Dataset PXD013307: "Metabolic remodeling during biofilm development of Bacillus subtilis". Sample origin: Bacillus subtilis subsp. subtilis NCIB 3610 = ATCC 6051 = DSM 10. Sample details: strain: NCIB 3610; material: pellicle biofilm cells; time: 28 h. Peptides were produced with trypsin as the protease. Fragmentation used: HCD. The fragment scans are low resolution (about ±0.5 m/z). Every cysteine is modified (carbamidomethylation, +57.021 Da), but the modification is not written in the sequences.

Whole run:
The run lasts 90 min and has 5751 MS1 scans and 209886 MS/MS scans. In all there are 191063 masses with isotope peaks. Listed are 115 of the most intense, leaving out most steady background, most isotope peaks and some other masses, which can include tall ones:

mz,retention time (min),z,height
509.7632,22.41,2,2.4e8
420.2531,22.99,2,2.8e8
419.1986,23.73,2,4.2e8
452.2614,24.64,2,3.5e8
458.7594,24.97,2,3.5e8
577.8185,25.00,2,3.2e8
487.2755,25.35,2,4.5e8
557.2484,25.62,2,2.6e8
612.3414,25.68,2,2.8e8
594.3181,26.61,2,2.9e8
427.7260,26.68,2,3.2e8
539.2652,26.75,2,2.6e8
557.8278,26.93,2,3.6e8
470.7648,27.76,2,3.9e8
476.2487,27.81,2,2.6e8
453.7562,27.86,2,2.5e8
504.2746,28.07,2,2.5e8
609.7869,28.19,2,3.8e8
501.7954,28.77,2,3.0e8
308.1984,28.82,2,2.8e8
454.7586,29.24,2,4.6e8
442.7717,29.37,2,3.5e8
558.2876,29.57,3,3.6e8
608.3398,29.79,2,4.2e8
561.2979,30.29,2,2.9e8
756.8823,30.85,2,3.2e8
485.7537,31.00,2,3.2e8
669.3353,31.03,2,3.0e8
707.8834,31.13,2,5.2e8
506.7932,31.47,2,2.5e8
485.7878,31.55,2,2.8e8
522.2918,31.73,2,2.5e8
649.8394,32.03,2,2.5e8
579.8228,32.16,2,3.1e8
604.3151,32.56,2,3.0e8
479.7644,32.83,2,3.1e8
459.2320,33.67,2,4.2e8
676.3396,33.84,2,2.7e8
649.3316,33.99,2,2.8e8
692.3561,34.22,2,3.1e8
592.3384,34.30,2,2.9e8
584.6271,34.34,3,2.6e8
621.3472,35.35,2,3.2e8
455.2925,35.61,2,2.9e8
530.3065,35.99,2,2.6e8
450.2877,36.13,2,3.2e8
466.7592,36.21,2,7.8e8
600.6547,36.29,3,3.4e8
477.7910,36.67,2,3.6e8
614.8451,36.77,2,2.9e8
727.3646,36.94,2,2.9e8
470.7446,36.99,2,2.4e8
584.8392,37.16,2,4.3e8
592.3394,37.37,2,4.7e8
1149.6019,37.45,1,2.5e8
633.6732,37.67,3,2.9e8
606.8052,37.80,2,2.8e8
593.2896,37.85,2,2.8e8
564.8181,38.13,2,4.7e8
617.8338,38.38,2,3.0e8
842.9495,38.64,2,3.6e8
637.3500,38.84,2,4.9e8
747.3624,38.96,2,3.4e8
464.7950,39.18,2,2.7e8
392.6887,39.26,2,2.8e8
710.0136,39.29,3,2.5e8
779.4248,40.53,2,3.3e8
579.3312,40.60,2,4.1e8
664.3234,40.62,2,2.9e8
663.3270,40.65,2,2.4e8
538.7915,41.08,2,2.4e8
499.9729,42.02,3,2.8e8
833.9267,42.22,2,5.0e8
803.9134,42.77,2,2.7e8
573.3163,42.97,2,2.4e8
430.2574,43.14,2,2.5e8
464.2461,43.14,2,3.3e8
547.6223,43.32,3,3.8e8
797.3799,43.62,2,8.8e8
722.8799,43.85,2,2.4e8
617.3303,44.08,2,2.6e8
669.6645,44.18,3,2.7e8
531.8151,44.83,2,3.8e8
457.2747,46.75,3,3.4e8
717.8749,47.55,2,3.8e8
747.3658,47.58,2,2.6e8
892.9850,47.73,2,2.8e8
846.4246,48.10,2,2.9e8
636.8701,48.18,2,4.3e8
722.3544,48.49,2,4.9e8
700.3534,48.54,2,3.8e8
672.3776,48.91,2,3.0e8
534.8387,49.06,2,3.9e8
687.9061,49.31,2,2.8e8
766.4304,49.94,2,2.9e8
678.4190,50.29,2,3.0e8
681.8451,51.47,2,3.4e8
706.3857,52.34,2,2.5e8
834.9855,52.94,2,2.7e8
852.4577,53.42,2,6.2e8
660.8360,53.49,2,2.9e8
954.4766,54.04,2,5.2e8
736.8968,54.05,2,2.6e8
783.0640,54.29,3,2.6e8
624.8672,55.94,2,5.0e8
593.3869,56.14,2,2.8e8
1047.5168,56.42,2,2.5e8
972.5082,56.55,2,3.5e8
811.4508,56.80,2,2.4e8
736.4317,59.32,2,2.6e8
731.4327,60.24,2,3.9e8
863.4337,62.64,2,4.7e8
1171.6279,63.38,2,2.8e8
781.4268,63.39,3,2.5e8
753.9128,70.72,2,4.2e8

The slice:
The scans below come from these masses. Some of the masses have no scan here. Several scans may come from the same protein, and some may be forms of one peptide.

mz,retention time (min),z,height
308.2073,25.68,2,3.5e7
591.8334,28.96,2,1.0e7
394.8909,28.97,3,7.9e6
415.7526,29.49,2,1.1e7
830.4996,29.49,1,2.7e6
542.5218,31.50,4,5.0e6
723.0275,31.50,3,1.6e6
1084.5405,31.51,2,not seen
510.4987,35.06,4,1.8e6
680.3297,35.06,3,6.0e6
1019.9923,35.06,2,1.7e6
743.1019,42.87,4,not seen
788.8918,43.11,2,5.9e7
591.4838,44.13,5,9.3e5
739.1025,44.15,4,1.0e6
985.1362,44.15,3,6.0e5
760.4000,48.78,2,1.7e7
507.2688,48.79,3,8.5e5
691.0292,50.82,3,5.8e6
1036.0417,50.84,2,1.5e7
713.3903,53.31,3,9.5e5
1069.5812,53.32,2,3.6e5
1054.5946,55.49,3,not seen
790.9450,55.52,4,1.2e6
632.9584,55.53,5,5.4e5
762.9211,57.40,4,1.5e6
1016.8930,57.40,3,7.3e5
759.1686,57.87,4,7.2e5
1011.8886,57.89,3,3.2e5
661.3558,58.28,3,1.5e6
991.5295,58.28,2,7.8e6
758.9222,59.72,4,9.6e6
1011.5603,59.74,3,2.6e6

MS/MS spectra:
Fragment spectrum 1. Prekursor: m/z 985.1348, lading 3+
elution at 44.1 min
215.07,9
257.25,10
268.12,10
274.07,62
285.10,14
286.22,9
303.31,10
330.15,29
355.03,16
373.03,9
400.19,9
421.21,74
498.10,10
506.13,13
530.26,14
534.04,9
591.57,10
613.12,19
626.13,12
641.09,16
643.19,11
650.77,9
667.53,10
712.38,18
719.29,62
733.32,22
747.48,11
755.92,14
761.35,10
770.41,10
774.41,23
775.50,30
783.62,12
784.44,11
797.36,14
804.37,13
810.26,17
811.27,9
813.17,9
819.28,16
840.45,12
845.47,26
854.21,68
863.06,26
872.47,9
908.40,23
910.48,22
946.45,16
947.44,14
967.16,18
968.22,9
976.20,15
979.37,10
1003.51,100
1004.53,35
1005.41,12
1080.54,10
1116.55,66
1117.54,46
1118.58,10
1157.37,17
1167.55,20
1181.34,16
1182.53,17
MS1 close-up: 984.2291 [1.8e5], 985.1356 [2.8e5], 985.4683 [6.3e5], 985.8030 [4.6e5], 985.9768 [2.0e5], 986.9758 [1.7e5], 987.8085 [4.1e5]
Matches: {"VDGTMHACGHDFHTASIIGTAMLLNQR": "99%"}
From: N-acetylcysteine deacetylase (scmP, P54955)
Peak identities: b2+ = 215.07, y2-H2O+ = 285.10, y3-NH3+ = 400.19, y4+ = 530.26, b7+ = 712.38, b13++ = 733.32, y6+ = 774.41, b15++ = 819.28, y7+ = 845.47, b8-H2O+ or b16-H2O++ = 854.21, b16++ = 863.06, b17-H2O++ = 910.48, y8+ = 946.45, b18++ = 976.20, precursor-H2O+++ = 979.37, y9+ = 1003.51, y10+ = 1116.55, y10+ isotope = 1117.54, y21++ = 1157.37, b11+ = 1181.34

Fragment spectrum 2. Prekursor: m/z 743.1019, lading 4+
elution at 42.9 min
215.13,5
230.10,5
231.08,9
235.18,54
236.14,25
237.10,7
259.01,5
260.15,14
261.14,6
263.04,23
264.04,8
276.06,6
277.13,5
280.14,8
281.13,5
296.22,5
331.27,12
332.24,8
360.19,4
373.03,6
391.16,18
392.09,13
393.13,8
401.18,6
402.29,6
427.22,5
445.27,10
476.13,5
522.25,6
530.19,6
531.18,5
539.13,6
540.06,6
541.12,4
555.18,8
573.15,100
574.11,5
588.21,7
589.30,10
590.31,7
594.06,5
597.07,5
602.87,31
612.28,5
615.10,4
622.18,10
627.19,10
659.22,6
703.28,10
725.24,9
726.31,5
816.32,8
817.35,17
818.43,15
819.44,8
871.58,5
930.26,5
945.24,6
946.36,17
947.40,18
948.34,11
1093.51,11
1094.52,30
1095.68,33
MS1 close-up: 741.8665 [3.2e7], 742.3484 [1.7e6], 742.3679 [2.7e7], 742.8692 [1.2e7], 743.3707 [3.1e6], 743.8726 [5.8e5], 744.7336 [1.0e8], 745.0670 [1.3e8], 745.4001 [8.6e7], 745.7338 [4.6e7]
Matches: {"VDGTMHACGHDFHTASIIGTAM(ox)LLNQR": "35%", "VDGTM(ox)HACGHDFHTASIIGTAMLLNQR": "25%"}
From: N-acetylcysteine deacetylase (scmP, P54955), if the peptide is right
Peak identities (best match): b2+ = 215.13, b4+ = 373.03, y4+ = 530.19

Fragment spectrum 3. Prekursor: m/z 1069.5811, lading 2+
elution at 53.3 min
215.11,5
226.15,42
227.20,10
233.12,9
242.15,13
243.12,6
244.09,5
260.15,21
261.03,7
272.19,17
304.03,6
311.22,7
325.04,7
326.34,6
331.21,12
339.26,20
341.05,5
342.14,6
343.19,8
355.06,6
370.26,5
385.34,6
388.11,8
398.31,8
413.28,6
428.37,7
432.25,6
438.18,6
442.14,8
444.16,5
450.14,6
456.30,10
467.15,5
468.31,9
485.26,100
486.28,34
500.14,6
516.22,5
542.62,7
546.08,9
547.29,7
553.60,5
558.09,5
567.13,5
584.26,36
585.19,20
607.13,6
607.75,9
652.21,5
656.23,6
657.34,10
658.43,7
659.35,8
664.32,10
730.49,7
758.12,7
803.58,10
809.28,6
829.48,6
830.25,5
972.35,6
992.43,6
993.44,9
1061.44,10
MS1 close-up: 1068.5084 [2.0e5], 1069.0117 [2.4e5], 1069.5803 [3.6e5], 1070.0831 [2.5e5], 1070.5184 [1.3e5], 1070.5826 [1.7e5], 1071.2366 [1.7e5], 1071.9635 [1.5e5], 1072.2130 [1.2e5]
Matches: {"RWLEEEQIEILDVPQLK": "99%"}
From: N-acetylcysteine deacetylase (scmP, P54955)
Peak identities: y2-H2O+ = 242.15, y2+ = 260.15, b2-H2O+ = 325.04, b2+ = 343.19, y3-H2O+ = 370.26, y3+ = 388.11, a3+ = 428.37, b3-H2O+ = 438.18, b3+ = 456.30, y4-NH3+ = 468.31, y4+ = 485.26, y4+ isotope = 486.28, y5+ = 584.26

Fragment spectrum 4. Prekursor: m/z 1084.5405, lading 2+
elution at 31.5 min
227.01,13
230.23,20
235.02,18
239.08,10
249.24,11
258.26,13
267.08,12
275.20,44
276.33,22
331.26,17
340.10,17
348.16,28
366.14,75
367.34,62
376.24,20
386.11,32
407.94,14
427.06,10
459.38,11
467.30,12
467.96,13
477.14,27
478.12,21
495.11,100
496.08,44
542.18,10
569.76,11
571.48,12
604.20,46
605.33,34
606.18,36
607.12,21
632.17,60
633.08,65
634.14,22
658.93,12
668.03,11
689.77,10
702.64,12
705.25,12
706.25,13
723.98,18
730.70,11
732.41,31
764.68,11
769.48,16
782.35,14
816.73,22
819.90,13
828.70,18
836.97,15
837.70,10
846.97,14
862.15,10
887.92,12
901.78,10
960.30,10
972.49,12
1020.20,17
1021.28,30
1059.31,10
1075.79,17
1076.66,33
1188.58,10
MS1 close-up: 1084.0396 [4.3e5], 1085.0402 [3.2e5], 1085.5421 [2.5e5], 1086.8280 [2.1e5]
Matches: {"DLHEHPELSFQEVETTKK as its M+1 isotope": "90%"}
From: N-acetylcysteine deacetylase (scmP, P54955)
Peak identities: y2+ = 275.20, b3-H2O+ = 348.16, b3+ = 366.14, y3+ = 376.24, y4+ or b4-H2O+ = 477.14, b4+ = 495.11, b4+ isotope = 496.08, a5+ = 604.20, y5+ = 606.18, b5+ = 632.17, y6+ = 705.25, y14++ or b14-H2O++ = 836.97

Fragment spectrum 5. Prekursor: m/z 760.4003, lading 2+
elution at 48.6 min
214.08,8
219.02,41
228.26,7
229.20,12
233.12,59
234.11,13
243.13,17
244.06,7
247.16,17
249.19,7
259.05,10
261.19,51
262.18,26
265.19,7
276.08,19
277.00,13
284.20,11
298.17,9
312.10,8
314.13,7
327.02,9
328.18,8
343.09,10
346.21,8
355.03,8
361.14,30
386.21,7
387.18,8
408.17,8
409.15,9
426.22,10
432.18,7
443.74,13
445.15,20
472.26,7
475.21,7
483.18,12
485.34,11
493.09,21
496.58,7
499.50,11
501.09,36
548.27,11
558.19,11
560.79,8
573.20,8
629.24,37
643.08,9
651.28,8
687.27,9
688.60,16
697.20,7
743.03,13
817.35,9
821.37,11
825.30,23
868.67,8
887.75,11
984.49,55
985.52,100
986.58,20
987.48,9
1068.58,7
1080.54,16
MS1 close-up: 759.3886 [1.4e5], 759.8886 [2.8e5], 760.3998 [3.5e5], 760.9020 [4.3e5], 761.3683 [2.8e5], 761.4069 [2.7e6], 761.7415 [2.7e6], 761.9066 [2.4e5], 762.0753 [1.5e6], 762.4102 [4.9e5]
Matches: {"FIFQPAEEIAAGAR": "99%"}
From: N-acetylcysteine deacetylase (scmP, P54955)
Peak identities: y2-H2O+ = 228.26, y2-NH3+ = 229.20, a2+ = 233.12, b2-H2O+ = 243.13, b2+ = 261.19, b3+ = 408.17, y5+ = 445.15, y6+ = 558.19, y7+ or b6-NH3+ = 687.27, y10+ = 984.49

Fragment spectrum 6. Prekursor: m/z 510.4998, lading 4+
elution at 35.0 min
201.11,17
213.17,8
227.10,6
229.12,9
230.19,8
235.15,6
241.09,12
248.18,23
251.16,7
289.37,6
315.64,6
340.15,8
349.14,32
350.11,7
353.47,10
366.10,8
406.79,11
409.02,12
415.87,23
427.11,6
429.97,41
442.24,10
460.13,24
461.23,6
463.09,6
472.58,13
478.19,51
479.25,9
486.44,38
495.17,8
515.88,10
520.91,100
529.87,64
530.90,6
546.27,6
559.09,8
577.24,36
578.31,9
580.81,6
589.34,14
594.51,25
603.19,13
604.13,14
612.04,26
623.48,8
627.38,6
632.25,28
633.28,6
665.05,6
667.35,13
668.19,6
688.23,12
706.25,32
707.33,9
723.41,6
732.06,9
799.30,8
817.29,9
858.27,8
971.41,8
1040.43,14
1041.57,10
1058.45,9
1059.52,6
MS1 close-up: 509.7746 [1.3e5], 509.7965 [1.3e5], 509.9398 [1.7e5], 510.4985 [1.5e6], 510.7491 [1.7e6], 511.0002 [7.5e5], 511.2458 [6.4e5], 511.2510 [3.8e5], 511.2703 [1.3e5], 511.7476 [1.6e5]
Matches: {"DLHEHPELSFQEVETTK": "99%"}
From: N-acetylcysteine deacetylase (scmP, P54955)
Peak identities: a2+ = 201.11, b2+ = 229.12, y2+ or b4++ = 248.18, y3+ = 349.14, y3+ isotope = 350.11, b9+++ or y6++ = 353.47, b3+ = 366.10, b7++ = 429.97, y4-H2O+ = 460.13, y4+ = 478.19, y4+ isotope = 479.25, b8++ = 486.44, b4+ = 495.17, b9-H2O++ = 520.91, b9++ = 529.87, y5+ = 577.24, y5+ isotope = 578.31, b10++ = 603.19, b5+ = 632.25, b5+ isotope = 633.28, b11++ = 667.35, y6-H2O+ = 688.23, y6+ = 706.25, y6+ isotope = 707.33, b12++ = 732.06, b7+ = 858.27, b8+ = 971.41, b9-H2O+ = 1040.43, b9-H2O+ isotope = 1041.57, b9+ = 1058.45, b9+ isotope = 1059.52

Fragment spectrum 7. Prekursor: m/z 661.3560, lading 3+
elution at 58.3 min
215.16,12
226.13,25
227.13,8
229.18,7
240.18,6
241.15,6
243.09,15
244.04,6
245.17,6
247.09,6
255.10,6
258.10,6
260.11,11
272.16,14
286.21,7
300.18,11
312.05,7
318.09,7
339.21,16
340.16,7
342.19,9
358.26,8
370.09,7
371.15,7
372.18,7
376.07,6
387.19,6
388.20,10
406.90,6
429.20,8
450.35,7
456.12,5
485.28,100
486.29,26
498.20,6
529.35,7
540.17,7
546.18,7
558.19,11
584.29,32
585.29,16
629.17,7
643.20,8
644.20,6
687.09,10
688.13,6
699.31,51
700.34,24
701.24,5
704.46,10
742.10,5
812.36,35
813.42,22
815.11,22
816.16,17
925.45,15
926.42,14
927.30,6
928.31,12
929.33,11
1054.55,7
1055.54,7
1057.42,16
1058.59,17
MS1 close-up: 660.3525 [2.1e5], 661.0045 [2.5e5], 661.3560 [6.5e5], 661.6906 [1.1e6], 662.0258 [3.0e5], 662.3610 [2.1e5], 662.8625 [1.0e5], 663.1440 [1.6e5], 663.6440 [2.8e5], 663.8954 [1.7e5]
Relative to scan 3, this peptide measures about 156.10 Da lighter. Recurring here: scan 3's y2+, y3+, y4+ and y5+. Moved by the same mass: scan 3's b3+ to 300.18 (b2+ here).
Matches: {"WLEEEQIEILDVPQLK": "99%"}
From: N-acetylcysteine deacetylase (scmP, P54955)
Peak identities: b3++ = 215.16, y2-NH3+ or y4++ = 243.09, y2+ = 260.11, a2+ = 272.16, b2+ = 300.18, y3+ = 388.20, b3+ = 429.20, y4+ = 485.28, y4+ isotope = 486.29, b8++ = 529.35, b4-H2O+ = 540.17, b4+ = 558.19, y5+ = 584.29, y5+ isotope = 585.29, b5+ = 687.09, b5+ isotope = 688.13, y6+ = 699.31, y6+ isotope = 700.34, y7+ = 812.36, y7+ isotope = 813.42, y8+ = 925.45, b7+ = 928.31, y9+ = 1054.55, b8+ = 1057.42

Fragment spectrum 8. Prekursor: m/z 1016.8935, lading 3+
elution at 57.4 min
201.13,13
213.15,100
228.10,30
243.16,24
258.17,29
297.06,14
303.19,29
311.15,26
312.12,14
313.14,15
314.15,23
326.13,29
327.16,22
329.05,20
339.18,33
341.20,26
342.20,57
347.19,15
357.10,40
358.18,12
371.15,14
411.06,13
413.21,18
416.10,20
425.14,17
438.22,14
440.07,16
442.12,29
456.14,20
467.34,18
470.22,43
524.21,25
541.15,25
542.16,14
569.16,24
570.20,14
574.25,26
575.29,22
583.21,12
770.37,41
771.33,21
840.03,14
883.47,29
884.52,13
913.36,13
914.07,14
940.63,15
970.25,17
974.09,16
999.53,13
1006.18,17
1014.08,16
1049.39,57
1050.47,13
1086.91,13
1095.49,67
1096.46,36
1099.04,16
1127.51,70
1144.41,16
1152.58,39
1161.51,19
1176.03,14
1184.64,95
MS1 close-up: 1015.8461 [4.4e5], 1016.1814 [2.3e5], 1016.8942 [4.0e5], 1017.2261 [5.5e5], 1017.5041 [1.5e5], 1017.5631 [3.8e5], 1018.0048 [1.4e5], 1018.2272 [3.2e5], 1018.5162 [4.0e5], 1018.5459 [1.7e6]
Matches: {"VLEAGVLNGVSAIFGM(ox)HNKPDLPVGTIGVK": "99%"}
From: N-acetylcysteine deacetylase (scmP, P54955)
Peak identities: b2+ = 213.15, y2-H2O+ = 228.10, y3+ = 303.19, a3+ = 314.15, b3+ = 342.20, b4+ = 413.21, y4+ = 416.10, b5+ = 470.22, b6+ = 569.16, y6+ = 574.25, y8+ = 770.37, y8+ isotope = 771.33, y16++ = 840.03, y9+ = 883.47, y9+ isotope = 884.52, y17++ or b18++ = 913.36, y18++ = 970.25, y20++ = 1049.39, y11+ = 1095.49, y11+ isotope = 1096.46, y21++ = 1099.04, y22++ = 1127.51

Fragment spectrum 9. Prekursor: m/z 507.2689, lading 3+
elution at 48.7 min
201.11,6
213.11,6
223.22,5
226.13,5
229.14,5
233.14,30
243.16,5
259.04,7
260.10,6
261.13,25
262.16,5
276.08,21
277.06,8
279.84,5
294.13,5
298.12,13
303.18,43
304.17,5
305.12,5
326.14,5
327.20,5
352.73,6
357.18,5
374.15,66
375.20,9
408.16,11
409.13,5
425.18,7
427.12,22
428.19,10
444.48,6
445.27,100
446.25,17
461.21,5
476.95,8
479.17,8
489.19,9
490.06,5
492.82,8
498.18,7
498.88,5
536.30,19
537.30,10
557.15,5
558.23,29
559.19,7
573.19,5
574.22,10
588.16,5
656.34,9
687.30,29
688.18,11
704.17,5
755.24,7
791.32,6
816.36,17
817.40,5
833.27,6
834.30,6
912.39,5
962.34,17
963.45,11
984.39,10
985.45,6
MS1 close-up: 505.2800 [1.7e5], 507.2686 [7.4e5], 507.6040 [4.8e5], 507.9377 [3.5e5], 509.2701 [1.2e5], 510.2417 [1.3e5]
Same neutral mass as scan 5, in a different charge state and at about the same time. Recurring here: scan 5's b2+, b3+, y5+, y6+ and y10+.
Matches: {"FIFQPAEEIAAGAR": "99%"}
From: N-acetylcysteine deacetylase (scmP, P54955)
Peak identities: a2+ = 233.14, b2-H2O+ = 243.16, b2+ = 261.13, y3+ = 303.18, y4-NH3+ = 357.18, y4+ = 374.15, y4+ isotope = 375.20, b3+ = 408.16, y5-H2O+ = 427.12, y5+ = 445.27, y5+ isotope = 446.25, y10++ = 492.82, b4+ = 536.30, y6+ = 558.23, y6+ isotope = 559.19, b10++ = 574.22, y7+ or b6-NH3+ = 687.30, y8+ = 816.36, y8+ isotope = 817.40, b7+ = 833.27, b8+ = 962.34, b8+ isotope = 963.45, y10+ = 984.39, y10+ isotope = 985.45

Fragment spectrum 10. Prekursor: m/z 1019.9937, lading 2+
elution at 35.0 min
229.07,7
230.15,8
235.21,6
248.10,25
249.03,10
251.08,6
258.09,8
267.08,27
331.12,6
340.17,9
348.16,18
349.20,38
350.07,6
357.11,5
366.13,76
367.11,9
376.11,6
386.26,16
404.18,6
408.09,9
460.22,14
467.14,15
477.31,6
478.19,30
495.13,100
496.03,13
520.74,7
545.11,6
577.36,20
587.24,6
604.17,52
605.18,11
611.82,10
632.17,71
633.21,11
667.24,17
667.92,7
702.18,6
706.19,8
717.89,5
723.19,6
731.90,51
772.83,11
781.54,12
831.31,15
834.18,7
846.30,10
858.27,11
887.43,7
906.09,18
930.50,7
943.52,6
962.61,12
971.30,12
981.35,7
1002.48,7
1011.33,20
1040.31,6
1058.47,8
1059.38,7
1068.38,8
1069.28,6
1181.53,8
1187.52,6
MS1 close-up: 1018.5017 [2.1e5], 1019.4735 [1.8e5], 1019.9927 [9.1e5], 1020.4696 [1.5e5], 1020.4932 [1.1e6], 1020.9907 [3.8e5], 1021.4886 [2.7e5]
Same neutral mass as scan 6, in a different charge state and at about the same time. Shared peaks include scan 6's b8+, b9+, b11++, b12++, y3+, y4+, y5+ and y6+.
Matches: {"DLHEHPELSFQEVETTK": "99%"}
From: N-acetylcysteine deacetylase (scmP, P54955)
Peak identities: b2+ = 229.07, y2-H2O+ = 230.15, y2+ = 248.10, y3-H2O+ = 331.12, b3-H2O+ = 348.16, y3+ = 349.20, y3+ isotope = 350.07, b3+ = 366.13, b3+ isotope = 367.11, y4-H2O+ = 460.22, a4+ = 467.14, y4+ = 478.19, b4+ = 495.13, b4+ isotope = 496.03, y5+ = 577.36, a5+ = 604.17, b5+ = 632.17, b5+ isotope = 633.21, b11++ = 667.24, y6+ = 706.19, b12++ = 731.90, b13++ = 781.54, b7+ = 858.27, y15++ = 906.09, y16++ = 962.61, b8+ = 971.30, y8+ = 981.35, b9+ = 1058.47, y9+ = 1068.38, y9+ isotope = 1069.28, y10+ = 1181.53, b10-H2O+ = 1187.52

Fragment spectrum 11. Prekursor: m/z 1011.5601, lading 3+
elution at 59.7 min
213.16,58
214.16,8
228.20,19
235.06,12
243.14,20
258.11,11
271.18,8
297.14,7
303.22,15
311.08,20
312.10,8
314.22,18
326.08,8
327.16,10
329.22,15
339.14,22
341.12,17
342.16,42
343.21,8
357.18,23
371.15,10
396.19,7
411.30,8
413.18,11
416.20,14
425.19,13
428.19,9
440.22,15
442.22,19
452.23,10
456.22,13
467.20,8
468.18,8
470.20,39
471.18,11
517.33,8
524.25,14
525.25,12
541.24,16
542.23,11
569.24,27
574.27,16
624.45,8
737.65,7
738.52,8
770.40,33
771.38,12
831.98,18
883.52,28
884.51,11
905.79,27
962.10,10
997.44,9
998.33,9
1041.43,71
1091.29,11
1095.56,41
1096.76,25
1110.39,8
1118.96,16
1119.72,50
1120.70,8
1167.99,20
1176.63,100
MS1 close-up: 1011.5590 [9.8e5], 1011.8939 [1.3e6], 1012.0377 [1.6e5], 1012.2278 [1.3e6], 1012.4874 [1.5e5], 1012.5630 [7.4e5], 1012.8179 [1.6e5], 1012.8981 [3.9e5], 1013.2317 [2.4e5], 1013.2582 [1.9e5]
Relative to scan 8, this peptide measures about 16.00 Da lighter. Shared peaks include that scan's b5+, b6+, y3+, y4+, y6+, y8+, y9+ and y11+. Moved by the same mass, divided by the ion's charge: that scan's y16++ to 831.98, y18++ to 962.10, y20++ to 1041.43.
Matches: {"VLEAGVLNGVSAIFGMHNKPDLPVGTIGVK": "99%"}
From: N-acetylcysteine deacetylase (scmP, P54955)
Peak identities: b2+ = 213.16, y3+ = 303.22, a3+ = 314.22, b3+ = 342.16, b4-NH3+ = 396.19, b4+ = 413.18, y4+ = 416.20, a5+ or y9++ = 442.22, b5-H2O+ = 452.23, b5+ = 470.20, b5+ isotope = 471.18, y5+ = 517.33, a6+ = 541.24, b6+ = 569.24, y6+ = 574.27, y8+ = 770.40, y8+ isotope = 771.38, y16++ = 831.98, y9+ = 883.52, y9+ isotope = 884.51, y17++ or b18++ = 905.79, y18++ = 962.10, y19++ = 997.44, y20++ = 1041.43, y11+ = 1095.56, y11+ isotope = 1096.76, y22++ = 1118.96

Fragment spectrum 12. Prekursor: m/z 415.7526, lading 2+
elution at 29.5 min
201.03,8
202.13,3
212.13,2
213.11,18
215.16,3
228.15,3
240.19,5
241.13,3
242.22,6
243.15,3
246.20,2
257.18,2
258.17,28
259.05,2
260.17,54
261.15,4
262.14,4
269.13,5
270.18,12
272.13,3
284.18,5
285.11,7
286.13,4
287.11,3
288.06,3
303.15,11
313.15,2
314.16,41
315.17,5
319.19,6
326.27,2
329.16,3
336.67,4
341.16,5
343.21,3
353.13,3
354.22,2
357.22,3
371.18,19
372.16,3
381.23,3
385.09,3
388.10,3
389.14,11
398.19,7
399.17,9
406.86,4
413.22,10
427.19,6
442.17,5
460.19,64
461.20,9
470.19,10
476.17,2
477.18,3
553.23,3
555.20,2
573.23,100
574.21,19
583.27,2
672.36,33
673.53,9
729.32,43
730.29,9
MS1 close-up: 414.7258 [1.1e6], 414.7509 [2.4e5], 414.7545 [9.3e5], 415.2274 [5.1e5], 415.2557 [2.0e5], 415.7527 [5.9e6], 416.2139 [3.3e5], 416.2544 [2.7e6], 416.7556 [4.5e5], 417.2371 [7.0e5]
Matches: {"TGVIAEIK": "99%"}
From: N-acetylcysteine deacetylase (scmP, P54955)
Peak identities: b3+ = 258.17, y2+ = 260.17, b4-H2O+ = 353.13, b4+ = 371.18, y3+ = 389.14, y4+ = 460.19, y4+ isotope = 461.20, b6-H2O+ = 553.23, y5+ = 573.23, y5+ isotope = 574.21, y6+ = 672.36, y6+ isotope = 673.53, y7+ = 729.32, y7+ isotope = 730.29

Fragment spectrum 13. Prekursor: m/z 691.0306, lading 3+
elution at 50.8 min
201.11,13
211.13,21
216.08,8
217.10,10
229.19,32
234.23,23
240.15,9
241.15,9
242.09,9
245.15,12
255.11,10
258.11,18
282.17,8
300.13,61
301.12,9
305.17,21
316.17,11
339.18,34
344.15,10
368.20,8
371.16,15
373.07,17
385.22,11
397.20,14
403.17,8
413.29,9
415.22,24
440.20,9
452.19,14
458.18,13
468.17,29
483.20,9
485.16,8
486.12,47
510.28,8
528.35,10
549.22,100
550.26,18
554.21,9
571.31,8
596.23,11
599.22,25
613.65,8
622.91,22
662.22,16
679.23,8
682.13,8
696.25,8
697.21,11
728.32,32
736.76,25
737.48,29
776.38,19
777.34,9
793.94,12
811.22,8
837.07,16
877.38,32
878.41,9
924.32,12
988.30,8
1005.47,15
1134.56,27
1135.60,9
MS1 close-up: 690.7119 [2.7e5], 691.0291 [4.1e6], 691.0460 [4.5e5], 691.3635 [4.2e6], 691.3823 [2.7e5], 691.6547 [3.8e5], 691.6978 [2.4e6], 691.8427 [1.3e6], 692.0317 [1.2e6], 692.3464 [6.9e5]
Matches: {"ADIDALPIQEQTNLPFASK": "99%"}
From: N-acetylcysteine deacetylase (scmP, P54955)
Peak identities: y2-H2O+ = 216.08, y2-NH3+ = 217.10, y2+ = 234.23, b3-H2O+ = 282.17, b3+ = 300.13, y3+ = 305.17, b4+ = 415.22, y4+ = 452.19, a5+ = 458.18, b5-H2O+ = 468.17, b5+ = 486.12, y5+ = 549.22, y5+ isotope = 550.26, b6+ = 599.22, y6+ = 662.22, y13-H2O++ or y13-NH3++ = 728.32, y13++ = 736.76, y7+ = 776.38, y7+ isotope = 777.34, y8+ = 877.38, y8+ isotope = 878.41, y9+ = 1005.47, y10+ = 1134.56, y10+ isotope = 1135.60

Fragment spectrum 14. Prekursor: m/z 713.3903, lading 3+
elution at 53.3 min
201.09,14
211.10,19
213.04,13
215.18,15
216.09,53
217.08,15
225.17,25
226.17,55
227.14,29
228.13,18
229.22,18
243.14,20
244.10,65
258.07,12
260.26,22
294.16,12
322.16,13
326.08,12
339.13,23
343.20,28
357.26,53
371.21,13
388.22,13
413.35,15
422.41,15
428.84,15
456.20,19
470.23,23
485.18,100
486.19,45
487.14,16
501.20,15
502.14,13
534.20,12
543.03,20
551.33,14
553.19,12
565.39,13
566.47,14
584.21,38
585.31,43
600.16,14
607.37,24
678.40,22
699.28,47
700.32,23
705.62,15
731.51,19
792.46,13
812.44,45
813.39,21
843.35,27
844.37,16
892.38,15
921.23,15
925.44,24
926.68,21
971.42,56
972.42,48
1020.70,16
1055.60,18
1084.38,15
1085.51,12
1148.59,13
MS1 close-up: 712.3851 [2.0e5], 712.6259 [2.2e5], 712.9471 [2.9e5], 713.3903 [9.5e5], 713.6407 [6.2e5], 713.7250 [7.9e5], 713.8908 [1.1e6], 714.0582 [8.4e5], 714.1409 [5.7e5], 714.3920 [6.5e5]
The same neutral mass as scan 3, at another charge and at about the same time. Shared peaks include scan 3's b2+, b3+, y2+, y3+ and y4+.
Matches: {"RWLEEEQIEILDVPQLK": "99%"}
From: N-acetylcysteine deacetylase (scmP, P54955)
Peak identities: y2-NH3+ or y4++ = 243.14, y2+ = 260.26, b2-NH3+ = 326.08, b2+ = 343.20, y3-NH3+ = 371.21, y3+ = 388.22, b6++ = 422.41, b3+ = 456.20, y4+ = 485.18, y4+ isotope = 486.19, b8++ = 543.03, y5+ or y10++ = 584.21, b4+ = 585.31, b9++ = 607.37, y6+ = 699.28, y6+ isotope = 700.32, y7+ = 812.44, y7+ isotope = 813.39, b6+ = 843.35, b6+ isotope = 844.37, y8+ = 925.44, b7+ = 971.42, b8+ = 1084.38, b8+ isotope = 1085.51

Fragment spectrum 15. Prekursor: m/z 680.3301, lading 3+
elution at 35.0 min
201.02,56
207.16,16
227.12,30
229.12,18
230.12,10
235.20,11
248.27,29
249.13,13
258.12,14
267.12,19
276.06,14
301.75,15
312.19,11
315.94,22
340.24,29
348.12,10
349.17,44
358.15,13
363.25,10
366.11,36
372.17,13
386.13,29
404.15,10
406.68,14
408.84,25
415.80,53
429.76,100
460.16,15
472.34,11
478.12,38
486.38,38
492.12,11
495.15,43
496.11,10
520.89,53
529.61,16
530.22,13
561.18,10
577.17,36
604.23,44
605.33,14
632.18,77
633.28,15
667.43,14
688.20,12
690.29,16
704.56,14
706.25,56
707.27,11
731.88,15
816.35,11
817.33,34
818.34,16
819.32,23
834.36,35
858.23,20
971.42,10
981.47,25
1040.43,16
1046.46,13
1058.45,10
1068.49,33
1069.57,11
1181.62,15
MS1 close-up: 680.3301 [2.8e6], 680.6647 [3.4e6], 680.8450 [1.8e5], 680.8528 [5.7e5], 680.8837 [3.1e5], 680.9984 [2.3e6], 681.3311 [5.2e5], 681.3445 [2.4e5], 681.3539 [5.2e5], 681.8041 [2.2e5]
The same neutral mass as scan 6, in a different charge state and at about the same time. Recurring here: that scan's b9+, b9++, b11++, b12++, y3+, y4+, y5+ and y6+.
Matches: {"DLHEHPELSFQEVETTK": "99%"}
From: N-acetylcysteine deacetylase (scmP, P54955)
Peak identities: a2+ = 201.02, b2+ = 229.12, b4++ or y2+ = 248.27, b3-H2O+ = 348.12, y3+ = 349.17, b3+ = 366.11, b7++ = 429.76, y4-H2O+ = 460.16, y4+ = 478.12, b8++ = 486.38, b4+ = 495.15, b4+ isotope = 496.11, b9++ = 529.61, y5+ = 577.17, y15+++ or a5+ = 604.23, b5+ = 632.18, b5+ isotope = 633.28, b11++ = 667.43, y12++ = 704.56, y6+ = 706.25, y6+ isotope = 707.27, b12++ = 731.88, y7-H2O+ = 816.35, y7-NH3+ = 817.33, y7-NH3+ isotope = 818.34, y7+ = 834.36, b7+ = 858.23, b8+ = 971.42, y8+ = 981.47, b9-H2O+ = 1040.43, b9+ = 1058.45, y9+ = 1068.49, y9+ isotope = 1069.57, y10+ = 1181.62

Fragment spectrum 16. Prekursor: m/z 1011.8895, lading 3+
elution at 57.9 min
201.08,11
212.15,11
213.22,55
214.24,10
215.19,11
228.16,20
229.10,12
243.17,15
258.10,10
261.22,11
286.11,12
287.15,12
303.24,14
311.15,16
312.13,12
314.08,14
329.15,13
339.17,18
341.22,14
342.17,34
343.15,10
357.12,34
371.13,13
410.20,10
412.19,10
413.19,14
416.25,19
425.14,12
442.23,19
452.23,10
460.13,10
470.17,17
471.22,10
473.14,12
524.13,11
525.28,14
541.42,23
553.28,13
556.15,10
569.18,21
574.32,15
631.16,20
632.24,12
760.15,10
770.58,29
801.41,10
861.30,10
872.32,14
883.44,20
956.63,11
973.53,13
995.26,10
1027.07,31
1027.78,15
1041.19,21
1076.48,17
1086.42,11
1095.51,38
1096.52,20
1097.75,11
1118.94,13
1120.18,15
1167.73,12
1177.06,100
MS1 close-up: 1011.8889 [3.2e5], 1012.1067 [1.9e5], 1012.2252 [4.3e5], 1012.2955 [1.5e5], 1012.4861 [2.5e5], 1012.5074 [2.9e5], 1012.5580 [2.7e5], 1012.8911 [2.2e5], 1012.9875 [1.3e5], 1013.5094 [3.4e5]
Matches: {"VIEAGVLDGVSAIFGMHNKPDLPVGTIGVK": "90%"}
From: N-acetylcysteine deacetylase (scmP, P54955) (or a close relative)
Peak identities: b2+ = 213.22, y2-H2O+ = 228.16, y3-NH3+ = 286.11, y3+ = 303.24, a3+ = 314.08, b3+ = 342.17, b4+ = 413.19, y4+ = 416.25, y9++ or a5+ = 442.23, b5-H2O+ = 452.23, b5+ = 470.17, b6+ = 569.18, y6+ = 574.32, y8+ = 770.58, y9+ = 883.44, y20++ = 1041.19, b21++ = 1076.48, y11+ = 1095.51, y11+ isotope = 1096.52, y22++ = 1118.94, y23++ = 1177.06

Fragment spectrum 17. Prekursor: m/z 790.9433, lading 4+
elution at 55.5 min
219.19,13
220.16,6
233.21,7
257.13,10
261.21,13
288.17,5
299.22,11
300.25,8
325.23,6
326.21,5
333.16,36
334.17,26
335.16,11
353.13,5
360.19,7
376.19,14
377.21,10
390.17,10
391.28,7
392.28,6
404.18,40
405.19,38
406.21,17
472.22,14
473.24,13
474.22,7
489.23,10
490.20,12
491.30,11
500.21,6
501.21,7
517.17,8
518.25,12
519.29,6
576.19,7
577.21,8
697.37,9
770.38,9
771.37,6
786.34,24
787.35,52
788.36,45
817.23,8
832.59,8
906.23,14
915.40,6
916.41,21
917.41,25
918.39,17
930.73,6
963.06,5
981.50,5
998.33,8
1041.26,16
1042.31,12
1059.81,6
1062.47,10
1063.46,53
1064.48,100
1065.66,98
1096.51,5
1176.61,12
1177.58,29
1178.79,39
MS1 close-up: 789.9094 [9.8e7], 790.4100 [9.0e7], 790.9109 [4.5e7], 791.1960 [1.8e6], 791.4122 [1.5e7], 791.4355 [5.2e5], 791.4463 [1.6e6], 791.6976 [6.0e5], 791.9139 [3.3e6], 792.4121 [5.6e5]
Relative to scan 11, this peptide measures about 128.09 Da heavier. Recurring here: that scan's y5+, y8+ and y20++. Shifted by that mass: that scan's b6+ to 697.37 (b7+ here).
Matches: {"KVLEAGVLNGVSAIFGMHNKPDLPVGTIGVK": "90%"}
From: N-acetylcysteine deacetylase (scmP, P54955)
Peak identities: y5+ = 517.17, b7+ = 697.37, y8+ = 770.38, y20++ = 1041.26, y23++ = 1176.61

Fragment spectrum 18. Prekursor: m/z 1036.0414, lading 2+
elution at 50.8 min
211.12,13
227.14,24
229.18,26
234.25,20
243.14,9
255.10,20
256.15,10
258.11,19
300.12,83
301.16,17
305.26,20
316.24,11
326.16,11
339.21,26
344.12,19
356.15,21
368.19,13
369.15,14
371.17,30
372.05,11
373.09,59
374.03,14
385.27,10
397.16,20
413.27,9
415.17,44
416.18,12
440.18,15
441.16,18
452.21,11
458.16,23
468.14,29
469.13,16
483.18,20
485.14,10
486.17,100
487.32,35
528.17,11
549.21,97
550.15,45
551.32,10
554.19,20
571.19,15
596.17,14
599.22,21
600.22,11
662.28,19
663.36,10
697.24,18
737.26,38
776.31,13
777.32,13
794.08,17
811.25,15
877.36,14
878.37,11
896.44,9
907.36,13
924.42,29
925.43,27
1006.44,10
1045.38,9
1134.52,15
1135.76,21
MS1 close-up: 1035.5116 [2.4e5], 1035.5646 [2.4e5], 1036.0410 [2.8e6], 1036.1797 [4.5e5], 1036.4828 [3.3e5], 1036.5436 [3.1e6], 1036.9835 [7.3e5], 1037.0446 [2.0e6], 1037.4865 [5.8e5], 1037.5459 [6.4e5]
The same neutral mass as scan 13, at another charge and at about the same time. Recurring here: scan 13's y3+, y4+, y5+, y6+, y7+, y8+, y10+ and y13++.
Matches: {"ADIDALPIQEQTNLPFASK": "99%"}
From: N-acetylcysteine deacetylase (scmP, P54955)
Peak identities: y2+ = 234.25, b3+ = 300.12, y3+ = 305.26, b4-H2O+ = 397.16, b4+ = 415.17, b4+ isotope = 416.18, y4+ = 452.21, a5+ = 458.16, b5-H2O+ = 468.14, b5+ = 486.17, b5+ isotope = 487.32, y5+ = 549.21, y5+ isotope = 550.15, a6+ = 571.19, b6+ = 599.22, y6+ = 662.28, y6+ isotope = 663.36, y13++ = 737.26, y7+ = 776.31, y8+ = 877.36, y10+ = 1134.52

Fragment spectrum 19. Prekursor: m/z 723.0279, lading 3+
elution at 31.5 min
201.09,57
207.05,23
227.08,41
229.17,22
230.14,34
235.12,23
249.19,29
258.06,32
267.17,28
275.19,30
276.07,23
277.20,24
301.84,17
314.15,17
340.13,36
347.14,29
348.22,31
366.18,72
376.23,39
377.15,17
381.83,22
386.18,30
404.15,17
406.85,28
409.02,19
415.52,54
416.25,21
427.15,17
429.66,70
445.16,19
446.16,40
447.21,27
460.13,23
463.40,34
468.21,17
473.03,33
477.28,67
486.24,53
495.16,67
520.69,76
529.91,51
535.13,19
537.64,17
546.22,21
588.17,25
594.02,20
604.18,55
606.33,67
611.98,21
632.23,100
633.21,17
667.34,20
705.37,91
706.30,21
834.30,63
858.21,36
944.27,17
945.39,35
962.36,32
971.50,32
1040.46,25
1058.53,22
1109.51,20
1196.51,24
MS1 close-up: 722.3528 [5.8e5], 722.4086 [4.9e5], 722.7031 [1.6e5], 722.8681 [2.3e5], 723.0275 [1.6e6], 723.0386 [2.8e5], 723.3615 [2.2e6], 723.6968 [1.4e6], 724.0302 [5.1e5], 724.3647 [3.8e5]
Against scan 10, the neutral mass is about 128.09 Da heavier. Recurring here: that scan's b2+, b3+, b4+, b5+, b7+, b8+, b9+ and b11++. Moved by the same mass: scan 10's y2+ to 376.23 (y3+ here), y3+ to 477.28 (y4+ here), y4+ to 606.33 (y5+ here), y5+ to 705.37 (y6+ here), y6+ to 834.30 (y7+ here).
Matches: {"DLHEHPELSFQEVETTKK": "99%"}
From: N-acetylcysteine deacetylase (scmP, P54955)
Peak identities: a2+ = 201.09, b2+ = 229.17, y2+ = 275.19, b3+ = 366.18, y3+ = 376.23, b7++ = 429.66, y4+ = 477.28, b8++ = 486.24, b4+ = 495.16, b9++ = 529.91, y9-H2O++ = 546.22, y5+ = 606.33, b5+ = 632.23, b5+ isotope = 633.21, b11++ = 667.34, y6+ = 705.37, y6+ isotope = 706.30, y7+ = 834.30, b7+ = 858.21, y8+ = 962.36, b8+ = 971.50, b9-H2O+ = 1040.46, b9+ = 1058.53, y9+ = 1109.51, y10+ = 1196.51

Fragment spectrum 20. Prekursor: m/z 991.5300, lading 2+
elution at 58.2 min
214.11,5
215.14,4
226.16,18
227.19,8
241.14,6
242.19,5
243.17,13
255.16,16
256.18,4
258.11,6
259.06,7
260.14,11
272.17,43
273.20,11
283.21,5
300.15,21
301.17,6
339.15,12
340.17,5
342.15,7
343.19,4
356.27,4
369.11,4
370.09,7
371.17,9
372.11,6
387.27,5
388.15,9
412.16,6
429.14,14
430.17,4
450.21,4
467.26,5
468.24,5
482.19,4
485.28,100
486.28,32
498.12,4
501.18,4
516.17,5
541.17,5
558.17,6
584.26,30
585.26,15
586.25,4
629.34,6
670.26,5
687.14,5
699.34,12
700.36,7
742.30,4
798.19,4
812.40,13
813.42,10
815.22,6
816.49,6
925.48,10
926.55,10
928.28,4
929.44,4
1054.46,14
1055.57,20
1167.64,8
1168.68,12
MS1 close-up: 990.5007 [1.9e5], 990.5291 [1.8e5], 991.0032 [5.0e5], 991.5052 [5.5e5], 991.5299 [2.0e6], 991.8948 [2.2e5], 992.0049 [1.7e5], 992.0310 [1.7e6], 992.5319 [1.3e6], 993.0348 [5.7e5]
Same neutral mass as scan 7, in a different charge state and at about the same time. The peaks in common include that scan's b7+, y2+, y3+, y4+, y6+, y7+, y8+ and y9+.
Matches: {"WLEEEQIEILDVPQLK": "99%"}
From: N-acetylcysteine deacetylase (scmP, P54955)
Peak identities: y2-NH3+ = 243.17, y2+ = 260.14, a2+ = 272.17, b2+ = 300.15, y3-H2O+ = 370.09, y3-NH3+ = 371.17, y3+ = 388.15, b3-NH3+ = 412.16, b3+ = 429.14, b3+ isotope = 430.17, y4-H2O+ = 467.26, y4+ = 485.28, y4+ isotope = 486.28, b4-NH3+ = 541.17, b4+ = 558.17, y5+ or y10++ = 584.26, b5-NH3+ = 670.26, b5+ = 687.14, y6+ = 699.34, y6+ isotope = 700.36, b6-NH3+ = 798.19, y7+ = 812.40, b6+ = 815.22, y8+ = 925.48, b7+ = 928.28, y9+ = 1054.46, y10+ = 1167.64

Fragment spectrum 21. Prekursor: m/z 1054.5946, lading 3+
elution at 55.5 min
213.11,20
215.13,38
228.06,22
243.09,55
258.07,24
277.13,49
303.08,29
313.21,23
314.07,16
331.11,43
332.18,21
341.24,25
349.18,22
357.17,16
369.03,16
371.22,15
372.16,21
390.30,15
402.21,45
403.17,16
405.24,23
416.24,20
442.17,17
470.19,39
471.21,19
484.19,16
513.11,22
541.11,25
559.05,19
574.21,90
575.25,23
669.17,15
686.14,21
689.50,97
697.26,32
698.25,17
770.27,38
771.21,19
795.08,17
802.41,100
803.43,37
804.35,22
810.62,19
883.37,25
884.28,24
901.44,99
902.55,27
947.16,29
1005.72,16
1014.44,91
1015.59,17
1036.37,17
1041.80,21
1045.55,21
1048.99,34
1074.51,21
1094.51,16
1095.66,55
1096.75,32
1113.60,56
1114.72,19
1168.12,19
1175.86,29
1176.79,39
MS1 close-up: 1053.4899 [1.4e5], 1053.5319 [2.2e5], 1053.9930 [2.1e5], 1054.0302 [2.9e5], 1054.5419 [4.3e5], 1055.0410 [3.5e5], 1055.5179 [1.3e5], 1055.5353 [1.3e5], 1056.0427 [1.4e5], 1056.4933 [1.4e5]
Matches: {"KVLEAGVLNGVSAIFGMHNKPDLPVGTIGVK as its M+1 isotope": "45%", "KVIEAGVLDGVSAIFGMHNKPDLPVGTIGVK": "45%"}
From: N-acetylcysteine deacetylase (scmP, P54955), if the peptide is right
Peak identities (best match): b2+ = 228.06, y3+ = 303.08, a3+ = 313.21, b3+ = 341.24, b7++ = 349.18, y4+ = 416.24, y9++ or a4+ = 442.17, b4+ = 470.19, b5+ or b11++ = 541.11, y6+ = 574.21, y6+ isotope = 575.25, b20+++ = 689.50, b7+ = 697.26, b7+ isotope = 698.25, y8+ = 770.27, y8+ isotope = 771.21, y9+ = 883.37, y11+ = 1095.66, y11+ isotope = 1096.75, y23++ = 1175.86

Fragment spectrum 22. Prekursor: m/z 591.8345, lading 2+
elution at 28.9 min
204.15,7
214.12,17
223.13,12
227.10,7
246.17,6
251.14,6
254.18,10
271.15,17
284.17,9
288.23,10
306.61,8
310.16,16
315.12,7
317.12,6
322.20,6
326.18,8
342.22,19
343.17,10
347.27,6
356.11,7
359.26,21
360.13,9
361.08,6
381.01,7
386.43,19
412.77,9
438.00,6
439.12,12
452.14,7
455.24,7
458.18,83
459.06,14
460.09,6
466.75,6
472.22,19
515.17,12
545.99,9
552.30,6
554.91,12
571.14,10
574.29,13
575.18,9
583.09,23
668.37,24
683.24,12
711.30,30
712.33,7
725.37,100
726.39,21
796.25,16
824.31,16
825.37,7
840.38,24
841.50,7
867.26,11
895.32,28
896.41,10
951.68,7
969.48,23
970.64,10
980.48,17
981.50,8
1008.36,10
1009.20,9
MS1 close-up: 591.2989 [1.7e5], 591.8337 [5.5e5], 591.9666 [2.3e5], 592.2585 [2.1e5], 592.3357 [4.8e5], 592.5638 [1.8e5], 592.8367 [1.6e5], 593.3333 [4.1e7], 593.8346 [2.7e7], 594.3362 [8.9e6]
Matches: {"GREDGPVIAIR": "99%"}
From: N-acetylcysteine deacetylase (scmP, P54955)
Peak identities: b2+ = 214.12, y2-NH3+ = 271.15, y2+ = 288.23, b6++ = 306.61, a3+ = 315.12, b3-NH3+ = 326.18, b7++ = 356.11, y3+ = 359.26, y4-NH3+ = 455.24, b4+ = 458.18, b4+ isotope = 459.06, y4+ = 472.22, b5+ = 515.17, y6+ = 668.37, a7+ = 683.24, b7+ = 711.30, b7+ isotope = 712.33, y7+ = 725.37, y7+ isotope = 726.39, b8+ = 824.31, b8+ isotope = 825.37, y8+ = 840.38, y8+ isotope = 841.50, b9+ = 895.32, b9+ isotope = 896.41, y9+ = 969.48, y9+ isotope = 970.64, a10+ = 980.48, b10+ = 1008.36

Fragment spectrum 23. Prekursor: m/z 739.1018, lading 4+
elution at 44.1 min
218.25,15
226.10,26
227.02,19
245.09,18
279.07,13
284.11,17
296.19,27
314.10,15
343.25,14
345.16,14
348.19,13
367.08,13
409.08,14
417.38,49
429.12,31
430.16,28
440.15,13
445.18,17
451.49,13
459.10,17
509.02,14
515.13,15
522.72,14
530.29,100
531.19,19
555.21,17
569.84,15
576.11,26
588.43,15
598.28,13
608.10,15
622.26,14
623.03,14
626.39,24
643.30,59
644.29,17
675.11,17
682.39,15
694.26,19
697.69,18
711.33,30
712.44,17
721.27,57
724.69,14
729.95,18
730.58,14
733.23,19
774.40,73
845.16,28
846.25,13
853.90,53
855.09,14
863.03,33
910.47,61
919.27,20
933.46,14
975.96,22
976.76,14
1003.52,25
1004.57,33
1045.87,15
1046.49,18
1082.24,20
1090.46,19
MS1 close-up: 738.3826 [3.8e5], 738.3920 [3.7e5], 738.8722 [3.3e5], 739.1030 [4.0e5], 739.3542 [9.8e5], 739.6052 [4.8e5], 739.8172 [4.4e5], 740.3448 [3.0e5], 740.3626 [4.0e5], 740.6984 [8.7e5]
Same neutral mass as scan 1, in a different charge state and at about the same time. Recurring here: that scan's b13++, b16++, b18++, y4+, y6+ and y9+.
Matches: {"VDGTMHACGHDFHTASIIGTAMLLNQR": "90%"}
From: N-acetylcysteine deacetylase (scmP, P54955)
Peak identities: a4+ = 345.16, y3+ = 417.38, y4+ = 530.29, y4+ isotope = 531.19, y5+ = 643.30, y5+ isotope = 644.29, b7-H2O+ or y13++ = 694.26, b13++ = 733.23, y6+ = 774.40, b16-H2O++ = 853.90, b16++ = 863.03, b17-H2O++ = 910.47, b18++ = 975.96, y9+ = 1003.52, b19++ = 1004.57, b21++ = 1090.46

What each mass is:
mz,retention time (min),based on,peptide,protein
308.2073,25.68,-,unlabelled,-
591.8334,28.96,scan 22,GREDGPVIAIR,scmP
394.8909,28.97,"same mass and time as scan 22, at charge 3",GREDGPVIAIR,scmP
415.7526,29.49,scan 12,TGVIAEIK,scmP
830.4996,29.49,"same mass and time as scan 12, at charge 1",TGVIAEIK,scmP
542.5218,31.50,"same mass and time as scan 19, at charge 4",DLHEHPELSFQEVETTKK,scmP
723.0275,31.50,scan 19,DLHEHPELSFQEVETTKK,scmP
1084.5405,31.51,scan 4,DLHEHPELSFQEVETTKK as its M+1 isotope,scmP
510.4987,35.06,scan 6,DLHEHPELSFQEVETTK,scmP
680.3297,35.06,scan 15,DLHEHPELSFQEVETTK,scmP
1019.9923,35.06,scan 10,DLHEHPELSFQEVETTK,scmP
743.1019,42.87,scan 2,VDGTMHACGHDFHTASIIGTAM(ox)LLNQR (only a guess),"scmP, if the peptide is right"
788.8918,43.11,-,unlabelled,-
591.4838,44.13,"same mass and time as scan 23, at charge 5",VDGTMHACGHDFHTASIIGTAMLLNQR,scmP
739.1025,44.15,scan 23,VDGTMHACGHDFHTASIIGTAMLLNQR,scmP
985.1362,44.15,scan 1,VDGTMHACGHDFHTASIIGTAMLLNQR,scmP
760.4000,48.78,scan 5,FIFQPAEEIAAGAR,scmP
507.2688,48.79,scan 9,FIFQPAEEIAAGAR,scmP
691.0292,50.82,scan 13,ADIDALPIQEQTNLPFASK,scmP
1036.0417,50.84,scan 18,ADIDALPIQEQTNLPFASK,scmP
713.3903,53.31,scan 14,RWLEEEQIEILDVPQLK,scmP
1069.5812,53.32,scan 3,RWLEEEQIEILDVPQLK,scmP
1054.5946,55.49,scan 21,KVLEAGVLNGVSAIFGMHNKPDLPVGTIGVK as its M+1 isotope (only a guess),"scmP, if the peptide is right"
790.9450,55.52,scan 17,KVLEAGVLNGVSAIFGMHNKPDLPVGTIGVK,scmP
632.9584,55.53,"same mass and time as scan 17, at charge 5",KVLEAGVLNGVSAIFGMHNKPDLPVGTIGVK,scmP
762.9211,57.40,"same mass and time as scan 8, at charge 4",VLEAGVLNGVSAIFGM(ox)HNKPDLPVGTIGVK,scmP
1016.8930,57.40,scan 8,VLEAGVLNGVSAIFGM(ox)HNKPDLPVGTIGVK,scmP
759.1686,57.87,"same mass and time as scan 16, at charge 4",VIEAGVLDGVSAIFGMHNKPDLPVGTIGVK,scmP (or a close relative)
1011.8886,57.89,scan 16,VIEAGVLDGVSAIFGMHNKPDLPVGTIGVK,scmP (or a close relative)
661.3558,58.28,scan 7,WLEEEQIEILDVPQLK,scmP
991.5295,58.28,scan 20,WLEEEQIEILDVPQLK,scmP
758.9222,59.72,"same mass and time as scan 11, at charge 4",VLEAGVLNGVSAIFGMHNKPDLPVGTIGVK,scmP
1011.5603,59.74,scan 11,VLEAGVLNGVSAIFGMHNKPDLPVGTIGVK,scmP

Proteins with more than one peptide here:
- Scans 1, 3, 4, 5, 6, 7, 8, 9, 10, 11, 12, 13, 14, 15, 16, 17, 18, 19, 20, 22 and 23: 12 peptides of N-acetylcysteine deacetylase (scmP, P54955). These scans cover residues 16-33, 36-117 and 127-171 of its 380 residues. 1 of the peptides could also come from a close relative. Scans 2 and 21 may belong here too.